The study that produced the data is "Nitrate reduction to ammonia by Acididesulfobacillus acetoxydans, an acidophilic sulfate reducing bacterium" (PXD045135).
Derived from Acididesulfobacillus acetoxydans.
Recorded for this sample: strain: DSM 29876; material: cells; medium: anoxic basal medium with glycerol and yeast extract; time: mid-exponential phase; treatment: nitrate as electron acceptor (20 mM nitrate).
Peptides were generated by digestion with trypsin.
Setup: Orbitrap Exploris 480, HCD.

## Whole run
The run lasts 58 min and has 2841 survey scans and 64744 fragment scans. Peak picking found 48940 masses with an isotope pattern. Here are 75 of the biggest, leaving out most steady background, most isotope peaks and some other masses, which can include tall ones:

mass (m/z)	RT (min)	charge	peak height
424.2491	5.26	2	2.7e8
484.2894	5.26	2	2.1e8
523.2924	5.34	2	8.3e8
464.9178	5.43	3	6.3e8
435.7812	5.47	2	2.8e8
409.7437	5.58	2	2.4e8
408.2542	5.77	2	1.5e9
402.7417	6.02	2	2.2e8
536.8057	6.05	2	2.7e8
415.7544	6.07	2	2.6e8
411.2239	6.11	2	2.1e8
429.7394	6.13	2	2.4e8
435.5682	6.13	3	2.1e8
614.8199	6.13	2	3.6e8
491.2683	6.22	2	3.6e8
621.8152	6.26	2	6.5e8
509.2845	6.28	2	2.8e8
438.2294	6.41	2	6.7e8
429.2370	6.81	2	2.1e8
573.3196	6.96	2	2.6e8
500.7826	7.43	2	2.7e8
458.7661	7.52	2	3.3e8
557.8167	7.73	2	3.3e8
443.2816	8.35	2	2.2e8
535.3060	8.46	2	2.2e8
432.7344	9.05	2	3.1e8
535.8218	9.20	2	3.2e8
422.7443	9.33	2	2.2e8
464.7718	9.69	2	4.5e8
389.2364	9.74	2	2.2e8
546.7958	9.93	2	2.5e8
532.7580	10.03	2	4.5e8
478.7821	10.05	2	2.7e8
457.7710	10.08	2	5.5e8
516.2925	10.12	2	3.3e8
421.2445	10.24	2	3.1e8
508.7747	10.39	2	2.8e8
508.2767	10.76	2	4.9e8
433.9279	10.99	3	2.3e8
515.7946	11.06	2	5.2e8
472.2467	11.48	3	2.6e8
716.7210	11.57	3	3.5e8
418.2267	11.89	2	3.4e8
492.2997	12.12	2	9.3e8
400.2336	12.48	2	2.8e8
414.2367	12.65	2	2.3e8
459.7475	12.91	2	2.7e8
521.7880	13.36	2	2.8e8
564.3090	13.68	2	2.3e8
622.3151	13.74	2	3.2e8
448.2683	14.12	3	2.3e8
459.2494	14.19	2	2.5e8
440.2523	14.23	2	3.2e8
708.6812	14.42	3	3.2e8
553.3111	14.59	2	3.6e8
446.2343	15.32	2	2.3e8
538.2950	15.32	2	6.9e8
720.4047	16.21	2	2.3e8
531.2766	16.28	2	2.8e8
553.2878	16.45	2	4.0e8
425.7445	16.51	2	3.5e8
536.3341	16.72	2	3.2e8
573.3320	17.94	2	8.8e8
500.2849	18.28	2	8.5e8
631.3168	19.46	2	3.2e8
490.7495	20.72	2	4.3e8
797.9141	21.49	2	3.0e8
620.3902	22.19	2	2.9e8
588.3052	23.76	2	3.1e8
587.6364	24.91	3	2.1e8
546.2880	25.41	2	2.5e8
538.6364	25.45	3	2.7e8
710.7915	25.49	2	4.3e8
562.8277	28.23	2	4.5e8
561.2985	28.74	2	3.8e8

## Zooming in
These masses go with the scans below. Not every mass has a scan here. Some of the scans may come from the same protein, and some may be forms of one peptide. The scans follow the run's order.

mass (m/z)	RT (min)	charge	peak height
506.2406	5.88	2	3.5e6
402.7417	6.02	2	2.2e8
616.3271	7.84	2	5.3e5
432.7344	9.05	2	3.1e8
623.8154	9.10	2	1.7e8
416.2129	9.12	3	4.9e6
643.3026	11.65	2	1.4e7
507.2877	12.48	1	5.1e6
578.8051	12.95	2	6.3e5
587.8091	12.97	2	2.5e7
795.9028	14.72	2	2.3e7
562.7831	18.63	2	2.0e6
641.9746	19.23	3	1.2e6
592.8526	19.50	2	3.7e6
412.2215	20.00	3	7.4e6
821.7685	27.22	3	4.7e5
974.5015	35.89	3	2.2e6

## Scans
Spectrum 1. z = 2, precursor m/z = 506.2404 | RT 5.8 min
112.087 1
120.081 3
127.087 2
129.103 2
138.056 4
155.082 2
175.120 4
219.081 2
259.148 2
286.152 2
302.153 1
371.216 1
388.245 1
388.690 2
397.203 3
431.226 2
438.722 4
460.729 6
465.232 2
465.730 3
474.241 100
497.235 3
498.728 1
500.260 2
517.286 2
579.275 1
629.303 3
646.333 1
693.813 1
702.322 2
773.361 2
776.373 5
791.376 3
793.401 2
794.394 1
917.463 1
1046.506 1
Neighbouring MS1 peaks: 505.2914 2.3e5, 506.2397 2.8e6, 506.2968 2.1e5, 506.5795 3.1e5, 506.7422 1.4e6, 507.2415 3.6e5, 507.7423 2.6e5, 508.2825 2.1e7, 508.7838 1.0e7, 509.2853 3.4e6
Possible identities:
* AM(ox)FEEGRR: 0.99
From: Aminotransferase (DEACI_0575, A0A8S0WNT7)
Annotation:
imm(R-NH3) 112.087
imm(F) 120.081
b2-CH4SO 155.082
y1 175.120
b2 219.081
y4(2+) 259.148
b3-CH4SO 302.153
y3-NH3 371.216
y3 388.245
y6-NH3(2+) 388.690
y6(2+) 397.203
precursor-CH4SO(2+) 474.241
precursor-H2O(2+) 497.235
y4-NH3 500.260
y4 517.286
y5-NH3 629.303
y5 646.333
b7-CH4SO 773.361
y6-NH3 776.373
y6 793.401

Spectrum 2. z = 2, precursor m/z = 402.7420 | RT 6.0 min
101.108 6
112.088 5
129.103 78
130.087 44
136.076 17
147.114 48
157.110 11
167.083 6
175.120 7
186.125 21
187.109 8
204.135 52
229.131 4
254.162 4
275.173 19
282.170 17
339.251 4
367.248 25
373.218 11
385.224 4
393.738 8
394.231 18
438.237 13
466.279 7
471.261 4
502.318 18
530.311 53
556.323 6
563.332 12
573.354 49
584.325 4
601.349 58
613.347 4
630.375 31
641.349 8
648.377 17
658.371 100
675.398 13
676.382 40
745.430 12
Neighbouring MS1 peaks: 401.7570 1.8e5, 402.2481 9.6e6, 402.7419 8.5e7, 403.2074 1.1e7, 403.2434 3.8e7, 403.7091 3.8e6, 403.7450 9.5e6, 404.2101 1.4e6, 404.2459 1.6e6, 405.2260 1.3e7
Possible identities:
* RPIYAGK: 0.99
From: Electron transfer flavoprotein subunit alpha (DEACI_0460, A0A8S0WVS4)
Annotation:
imm(K) 101.108
imm(R-NH3) 112.088
y1-H2O 129.103
y1-NH3 130.087
imm(Y) 136.076
y1 147.114
y2-H2O 186.125
y2-NH3 187.109
y2 204.135
b2 254.162
y3 275.173
a3 339.251
b3 367.248
precursor-H2O(2+) 393.738
precursor-NH3(2+) 394.231
y4 438.237
a4 502.318
b4 530.311
a5 573.354
b5-NH3 584.325
b5 601.349
a6 630.375
b6-NH3 641.349
y6 648.377
b6 658.371

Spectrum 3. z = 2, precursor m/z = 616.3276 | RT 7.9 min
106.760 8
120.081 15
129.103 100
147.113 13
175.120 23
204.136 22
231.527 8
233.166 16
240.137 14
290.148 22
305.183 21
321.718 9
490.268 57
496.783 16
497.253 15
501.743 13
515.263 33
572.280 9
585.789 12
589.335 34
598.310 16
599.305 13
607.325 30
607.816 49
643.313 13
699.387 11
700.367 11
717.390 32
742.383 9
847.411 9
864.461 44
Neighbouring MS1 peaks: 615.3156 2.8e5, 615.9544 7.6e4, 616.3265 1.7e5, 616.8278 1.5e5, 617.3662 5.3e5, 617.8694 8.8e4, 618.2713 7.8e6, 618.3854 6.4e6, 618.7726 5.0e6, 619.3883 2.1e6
Possible identities:
* (pyro)-EQKFQVGQTGK: 0.75
From: Electron transfer flavoprotein subunit alpha (DEACI_0460, A0A8S0WVS4), if the peptide is right
Annotation:
imm(F) 120.081
y1-H2O 129.103
y1 147.113
y2 204.136
y3 305.183
y5 490.268
y9(2+) 496.783
b4-H2O 497.253
b4 515.263
y6 589.335
precursor-H2O(2+) 607.325
precursor-NH3(2+) 607.816
b5 643.313
y7-H2O 699.387
y7-NH3 700.367
y7 717.390
b6 742.383
y8 864.461

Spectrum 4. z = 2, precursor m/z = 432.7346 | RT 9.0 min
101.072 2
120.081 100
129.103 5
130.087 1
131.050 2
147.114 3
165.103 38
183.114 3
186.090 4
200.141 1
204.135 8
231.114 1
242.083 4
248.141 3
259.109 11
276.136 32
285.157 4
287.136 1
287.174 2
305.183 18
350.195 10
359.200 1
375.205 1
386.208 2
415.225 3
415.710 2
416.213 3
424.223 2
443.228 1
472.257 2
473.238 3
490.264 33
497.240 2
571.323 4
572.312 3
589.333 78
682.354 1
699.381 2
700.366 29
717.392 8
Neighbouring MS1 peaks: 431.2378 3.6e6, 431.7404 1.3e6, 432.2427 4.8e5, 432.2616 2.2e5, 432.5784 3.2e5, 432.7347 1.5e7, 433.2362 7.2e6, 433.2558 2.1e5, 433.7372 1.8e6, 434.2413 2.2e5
Possible identities:
* FQVGQTGK: 0.99
From: Electron transfer flavoprotein subunit alpha (DEACI_0460, A0A8S0WVS4)
Annotation:
imm(Q) 101.072
imm(F) 120.081
y1-H2O 129.103
y1-NH3 130.087
y1 147.114
int GQ 186.090
y2 204.135
a2 248.141
b2-NH3 259.109
b2 276.136
int QVG 285.157
int GQT 287.136
y3-H2O 287.174
y3 305.183
y7-H2O(2+) 350.195
y7(2+) 359.200
b3 375.205
int VGQT 386.208
y4-NH3 416.213
precursor-NH3(2+) 424.223
y5-H2O 472.257
y5-NH3 473.238
y5 490.264
y6-H2O 571.323
y6-NH3 572.312
y6 589.333
y7-H2O 699.381
y7-NH3 700.366
y7 717.392

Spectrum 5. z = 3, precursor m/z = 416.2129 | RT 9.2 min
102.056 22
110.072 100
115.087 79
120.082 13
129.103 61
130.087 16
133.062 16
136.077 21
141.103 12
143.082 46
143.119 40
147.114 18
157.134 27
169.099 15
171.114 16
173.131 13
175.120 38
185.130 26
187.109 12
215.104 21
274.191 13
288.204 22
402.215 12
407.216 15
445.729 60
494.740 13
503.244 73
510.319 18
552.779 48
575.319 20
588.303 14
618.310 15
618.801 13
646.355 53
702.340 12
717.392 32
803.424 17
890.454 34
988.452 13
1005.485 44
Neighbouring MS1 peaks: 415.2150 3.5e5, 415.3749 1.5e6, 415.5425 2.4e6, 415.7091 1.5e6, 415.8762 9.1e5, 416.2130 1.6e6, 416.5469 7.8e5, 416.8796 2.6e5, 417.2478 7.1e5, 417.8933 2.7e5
Possible identities:
* AAVDSGWREQK: 0.99
From: Electron transfer flavoprotein subunit alpha (DEACI_0460, A0A8S0WVS4)
Annotation:
imm(E) 102.056
a2 115.087
y1-H2O 129.103
y1-NH3 130.087
b2 143.082
int AV-CO 143.119
y1 147.114
int AV 171.114
int VD-CO 187.109
int VD 215.104
y6(2+) 402.215
y7(2+) 445.729
y8(2+) 503.244
y9(2+) 552.779
y10(2+) 588.303
y6 803.424
y7 890.454
y8-NH3 988.452
y8 1005.485

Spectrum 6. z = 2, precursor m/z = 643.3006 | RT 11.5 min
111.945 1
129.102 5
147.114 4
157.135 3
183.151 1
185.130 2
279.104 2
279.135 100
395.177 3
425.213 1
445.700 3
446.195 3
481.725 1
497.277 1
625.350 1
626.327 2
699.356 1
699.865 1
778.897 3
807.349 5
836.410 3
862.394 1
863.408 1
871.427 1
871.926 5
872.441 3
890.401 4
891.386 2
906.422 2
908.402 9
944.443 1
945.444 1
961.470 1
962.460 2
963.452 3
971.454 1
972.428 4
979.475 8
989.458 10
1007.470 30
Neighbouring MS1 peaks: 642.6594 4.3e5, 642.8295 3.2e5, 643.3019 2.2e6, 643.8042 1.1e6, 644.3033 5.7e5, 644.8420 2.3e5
Possible identities: not identified

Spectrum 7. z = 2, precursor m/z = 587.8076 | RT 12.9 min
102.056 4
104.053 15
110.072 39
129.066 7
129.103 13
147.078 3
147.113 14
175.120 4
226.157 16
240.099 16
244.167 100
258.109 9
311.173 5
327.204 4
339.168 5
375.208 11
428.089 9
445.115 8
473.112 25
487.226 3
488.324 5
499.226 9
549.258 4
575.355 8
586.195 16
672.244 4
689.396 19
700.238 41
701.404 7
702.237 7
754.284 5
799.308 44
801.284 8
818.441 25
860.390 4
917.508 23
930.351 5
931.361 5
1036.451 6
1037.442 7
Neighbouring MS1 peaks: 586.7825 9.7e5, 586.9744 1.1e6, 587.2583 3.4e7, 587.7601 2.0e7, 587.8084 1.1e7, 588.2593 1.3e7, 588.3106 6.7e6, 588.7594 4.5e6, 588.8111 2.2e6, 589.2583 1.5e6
Possible identities:
* EQVENSSLIR: 0.99
From: Aminotransferase (DEACI_0575, A0A8S0WNT7)
Annotation:
a1 102.056
y1 175.120
b2-H2O 240.099
b2 258.109
b3-H2O 339.168
y4 488.324
y5 575.355
y6 689.396
y7 818.441
y8 917.508

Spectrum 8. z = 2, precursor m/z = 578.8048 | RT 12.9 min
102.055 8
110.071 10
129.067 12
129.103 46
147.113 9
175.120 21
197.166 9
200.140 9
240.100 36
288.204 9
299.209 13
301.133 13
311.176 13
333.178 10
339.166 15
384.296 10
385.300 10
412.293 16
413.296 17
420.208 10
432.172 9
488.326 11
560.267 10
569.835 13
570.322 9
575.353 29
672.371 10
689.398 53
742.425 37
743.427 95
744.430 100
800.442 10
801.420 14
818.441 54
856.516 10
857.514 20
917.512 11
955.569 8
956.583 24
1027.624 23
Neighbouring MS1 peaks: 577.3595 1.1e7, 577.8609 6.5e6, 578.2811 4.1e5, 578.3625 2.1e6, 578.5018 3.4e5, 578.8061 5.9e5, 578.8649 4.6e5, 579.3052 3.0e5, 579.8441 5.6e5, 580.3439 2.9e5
Against scan 7, this peptide measures about 18.01 Da lighter. Shared peaks include that scan's y1, y4, y5, y6, y7 and y8. Moved by the same mass: scan 7's b2 to 240.100.
Possible identities:
* (pyro)-EQVENSSLIR: 0.75
From: Aminotransferase (DEACI_0575, A0A8S0WNT7), if the peptide is right
Annotation:
imm(E) 102.055
y1 175.120
b2 240.100
y2 288.204
a3 311.176
b3 339.166
y4 488.326
y5 575.353
y6-NH3 672.371
y6 689.398
y7-NH3 801.420
y7 818.441
y8 917.512

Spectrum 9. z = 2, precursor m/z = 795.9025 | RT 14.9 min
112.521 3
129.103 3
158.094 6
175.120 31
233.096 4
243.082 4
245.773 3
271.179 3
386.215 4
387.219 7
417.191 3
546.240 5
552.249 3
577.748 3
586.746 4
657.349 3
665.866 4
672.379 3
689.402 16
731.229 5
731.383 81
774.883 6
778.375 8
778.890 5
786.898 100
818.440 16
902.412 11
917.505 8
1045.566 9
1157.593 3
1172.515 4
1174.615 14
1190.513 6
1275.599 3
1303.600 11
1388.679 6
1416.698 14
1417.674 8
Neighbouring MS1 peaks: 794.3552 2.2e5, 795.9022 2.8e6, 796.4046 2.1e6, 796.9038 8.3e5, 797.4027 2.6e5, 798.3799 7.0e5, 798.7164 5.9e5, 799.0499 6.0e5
Compared with scan 7, the neutral mass is about 416.19 Da heavier. Shared peaks include that scan's y1, y6, y7 and y8.
Possible identities:
* EMREQVENSSLIR: 0.99
From: Aminotransferase (DEACI_0575, A0A8S0WNT7)
Annotation:
y1-NH3 158.094
y1 175.120
a2 233.096
b2-H2O 243.082
y2-NH3 271.179
b3 417.191
b4 546.240
b9(2+) 552.249
b10-H2O(2+) 586.746
y11-NH3(2+) 657.349
y11(2+) 665.866
y6-NH3 672.379
y6 689.402
y12(2+) 731.383
precursor-H2O(2+) 786.898
y7 818.440
b7 902.412
y8 917.505
y9 1045.566
y10-NH3 1157.593
b10-H2O 1172.515
y10 1174.615
b10 1190.513
b11 1303.600
b12 1416.698

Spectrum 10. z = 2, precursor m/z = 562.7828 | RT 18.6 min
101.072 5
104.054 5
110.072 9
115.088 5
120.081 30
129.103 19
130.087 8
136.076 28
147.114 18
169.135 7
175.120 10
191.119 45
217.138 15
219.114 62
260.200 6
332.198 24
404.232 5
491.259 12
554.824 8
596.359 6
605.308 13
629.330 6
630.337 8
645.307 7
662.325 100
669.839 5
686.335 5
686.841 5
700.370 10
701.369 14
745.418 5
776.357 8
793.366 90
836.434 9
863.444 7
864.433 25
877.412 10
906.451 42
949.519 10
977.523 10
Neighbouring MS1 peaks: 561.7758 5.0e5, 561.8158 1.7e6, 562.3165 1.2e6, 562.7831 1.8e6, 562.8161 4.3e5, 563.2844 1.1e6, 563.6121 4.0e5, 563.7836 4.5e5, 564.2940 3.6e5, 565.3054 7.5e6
Possible identities:
* AFLMGNSATGR: 0.99
From: Electron transfer flavoprotein subunit alpha (DEACI_0460, A0A8S0WVS4)
Annotation:
imm(M) 104.054
imm(F) 120.081
y1 175.120
a2 191.119
b2 219.114
b3 332.198
y4 404.232
y5 491.259
y6 605.308
y7 662.325
y8 793.366
y9 906.451

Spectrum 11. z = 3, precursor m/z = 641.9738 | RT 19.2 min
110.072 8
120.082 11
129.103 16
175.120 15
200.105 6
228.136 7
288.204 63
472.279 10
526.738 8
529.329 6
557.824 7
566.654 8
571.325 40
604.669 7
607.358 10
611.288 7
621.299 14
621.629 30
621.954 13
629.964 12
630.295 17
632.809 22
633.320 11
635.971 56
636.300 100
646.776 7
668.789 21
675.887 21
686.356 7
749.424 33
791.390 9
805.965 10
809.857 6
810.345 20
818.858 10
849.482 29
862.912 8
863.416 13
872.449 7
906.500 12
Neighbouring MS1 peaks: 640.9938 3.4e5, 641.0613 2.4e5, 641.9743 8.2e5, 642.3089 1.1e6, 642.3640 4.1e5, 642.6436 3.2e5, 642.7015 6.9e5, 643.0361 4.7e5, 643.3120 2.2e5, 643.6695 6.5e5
Possible identities:
* QAEVEKETVSVDPADLR plus a potassium ion in place of a proton (+37.956 Da), site not determined: 0.40
From: Electron transfer flavoprotein subunit alpha (DEACI_0460, A0A8S0WVS4), if the peptide is right
Annotation:
y1 175.120
b2 200.105
y2 288.204
b9(2+) 526.738
y5 571.325
y11-H2O(2+) 611.288
precursor-H2O(3+) 635.971
precursor-NH3(3+) 636.300
b12-NH3(2+) 668.789
y6 686.356
b15-H2O(2+) 809.857
b15-NH3(2+) 810.345
b15(2+) 818.858
y15(2+) 862.912
y15(2+)+i 863.416
y8 872.449

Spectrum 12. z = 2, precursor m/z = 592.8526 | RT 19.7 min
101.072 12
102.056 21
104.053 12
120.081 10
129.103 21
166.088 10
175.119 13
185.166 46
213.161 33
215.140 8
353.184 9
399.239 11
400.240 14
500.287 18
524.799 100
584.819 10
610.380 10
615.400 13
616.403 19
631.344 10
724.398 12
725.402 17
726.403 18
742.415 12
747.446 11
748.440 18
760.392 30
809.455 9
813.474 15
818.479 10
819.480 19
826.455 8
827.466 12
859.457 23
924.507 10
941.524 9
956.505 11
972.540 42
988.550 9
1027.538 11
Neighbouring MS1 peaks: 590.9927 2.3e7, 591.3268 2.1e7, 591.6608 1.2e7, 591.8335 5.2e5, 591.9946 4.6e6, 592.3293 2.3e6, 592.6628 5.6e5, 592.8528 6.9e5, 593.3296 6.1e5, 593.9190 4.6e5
Possible identities:
* VILVENEQLK: 0.90
From: Electron transfer flavoprotein subunit alpha (DEACI_0460, A0A8S0WVS4)
Annotation:
imm(Q) 101.072
imm(E) 102.056
y1-H2O 129.103
a2 185.166
b2 213.161
y5 631.344
y6 760.392
y7 859.457
y8 972.540

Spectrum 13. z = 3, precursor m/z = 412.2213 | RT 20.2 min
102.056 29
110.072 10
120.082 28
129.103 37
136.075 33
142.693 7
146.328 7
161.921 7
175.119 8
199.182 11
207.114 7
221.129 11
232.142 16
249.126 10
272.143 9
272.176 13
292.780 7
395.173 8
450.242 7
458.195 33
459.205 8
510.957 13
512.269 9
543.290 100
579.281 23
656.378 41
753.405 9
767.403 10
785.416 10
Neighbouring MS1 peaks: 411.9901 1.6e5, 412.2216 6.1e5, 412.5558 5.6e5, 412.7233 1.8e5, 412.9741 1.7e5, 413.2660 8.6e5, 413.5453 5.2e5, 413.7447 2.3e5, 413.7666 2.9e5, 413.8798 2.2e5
Possible identities:
* KSSFELLS(-h2o)EGR: 0.45
* KSSFELLSE(-h2o)GR: 0.40
Too few site-determining ions to place the modification firmly.
From: Electron transfer flavoprotein subunit alpha (DEACI_0460, A0A8S0WVS4)
Annotation, assuming the first:
imm(E) 102.056
imm(F) 120.082
y1 175.119
y2 232.142
y5(2+) 272.143
b4 450.242
y5 543.290
b5 579.281
y6 656.378
y7-H2O 767.403
y7 785.416

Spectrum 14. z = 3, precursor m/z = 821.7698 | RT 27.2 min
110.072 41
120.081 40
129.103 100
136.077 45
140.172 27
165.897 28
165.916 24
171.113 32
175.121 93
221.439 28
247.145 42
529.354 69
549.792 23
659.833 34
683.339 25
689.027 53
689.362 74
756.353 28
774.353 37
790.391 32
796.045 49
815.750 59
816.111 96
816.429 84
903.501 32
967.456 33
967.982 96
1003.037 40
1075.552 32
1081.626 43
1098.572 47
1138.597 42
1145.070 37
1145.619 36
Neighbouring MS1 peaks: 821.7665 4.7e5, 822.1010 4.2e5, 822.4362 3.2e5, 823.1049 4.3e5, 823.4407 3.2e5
Possible identities: no peptide assigned

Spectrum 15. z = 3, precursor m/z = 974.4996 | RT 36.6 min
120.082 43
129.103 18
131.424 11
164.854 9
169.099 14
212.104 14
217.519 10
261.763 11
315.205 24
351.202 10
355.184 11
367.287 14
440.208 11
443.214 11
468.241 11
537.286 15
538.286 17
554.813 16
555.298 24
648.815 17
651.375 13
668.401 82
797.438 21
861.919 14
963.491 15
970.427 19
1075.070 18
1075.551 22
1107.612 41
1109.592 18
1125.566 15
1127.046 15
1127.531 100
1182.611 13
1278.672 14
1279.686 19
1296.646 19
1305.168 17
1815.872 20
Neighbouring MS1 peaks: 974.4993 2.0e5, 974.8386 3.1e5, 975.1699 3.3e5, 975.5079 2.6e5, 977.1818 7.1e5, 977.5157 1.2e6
Possible identities:
* LAEIHGAENVFDFSLGNPNVEPPVEVK: 0.60
From: Aminotransferase (DEACI_0575, A0A8S0WNT7), if the peptide is right
Annotation:
imm(F) 120.082
y1-H2O 129.103
int NP 212.104
b9(2+) 468.241
b12(2+) 648.815
y6-NH3 651.375
y6 668.401
y7 797.438
y10 1107.612
b21(2+) 1127.531
y12 1278.672
y12+i 1279.686
b12 1296.646

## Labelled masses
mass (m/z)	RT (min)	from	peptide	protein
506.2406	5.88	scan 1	AM(ox)FEEGRR	Aminotransferase (A0A8S0WNT7)
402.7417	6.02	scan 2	RPIYAGK	Electron transfer flavoprotein subunit alpha (A0A8S0WVS4)
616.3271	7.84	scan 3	(pyro)-EQKFQVGQTGK (uncertain)	Electron transfer flavoprotein subunit alpha (A0A8S0WVS4), if the peptide is right
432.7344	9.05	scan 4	FQVGQTGK	Electron transfer flavoprotein subunit alpha (A0A8S0WVS4)
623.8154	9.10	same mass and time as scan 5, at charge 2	AAVDSGWREQK	Electron transfer flavoprotein subunit alpha (A0A8S0WVS4)
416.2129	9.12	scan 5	AAVDSGWREQK	Electron transfer flavoprotein subunit alpha (A0A8S0WVS4)
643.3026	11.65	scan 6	unknown	-
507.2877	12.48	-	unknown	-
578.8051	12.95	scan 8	(pyro)-EQVENSSLIR (uncertain)	Aminotransferase (A0A8S0WNT7), if the peptide is right
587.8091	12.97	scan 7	EQVENSSLIR	Aminotransferase (A0A8S0WNT7)
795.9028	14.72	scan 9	EMREQVENSSLIR	Aminotransferase (A0A8S0WNT7)
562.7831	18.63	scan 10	AFLMGNSATGR	Electron transfer flavoprotein subunit alpha (A0A8S0WVS4)
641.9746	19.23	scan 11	QAEVEKETVSVDPADLR + a potassium ion in place of a proton (+37.956 Da) (site open) (only a guess)	Electron transfer flavoprotein subunit alpha (A0A8S0WVS4), if the peptide is right
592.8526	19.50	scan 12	VILVENEQLK	Electron transfer flavoprotein subunit alpha (A0A8S0WVS4)
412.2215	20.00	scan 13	KSSFELLS(-h2o)EGR (site uncertain)	Electron transfer flavoprotein subunit alpha (A0A8S0WVS4)
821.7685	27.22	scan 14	unknown	-
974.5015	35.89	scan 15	LAEIHGAENVFDFSLGNPNVEPPVEVK (uncertain)	Aminotransferase (A0A8S0WNT7), if the peptide is right

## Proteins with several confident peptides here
- Scans 1, 7 and 9: 3 peptides of Aminotransferase (DEACI_0575, A0A8S0WNT7). These scans cover residues 5-25 of its 394 residues. Scans 8 and 15 may belong here too.
- Scans 2, 4, 5, 10, 12 and 13: 6 peptides of Electron transfer flavoprotein subunit alpha (DEACI_0460, A0A8S0WVS4). These scans cover residues 18-28, 62-71, 93-103, 136-142 and 243-261 of its 329 residues. Scans 3 and 11 may belong here too.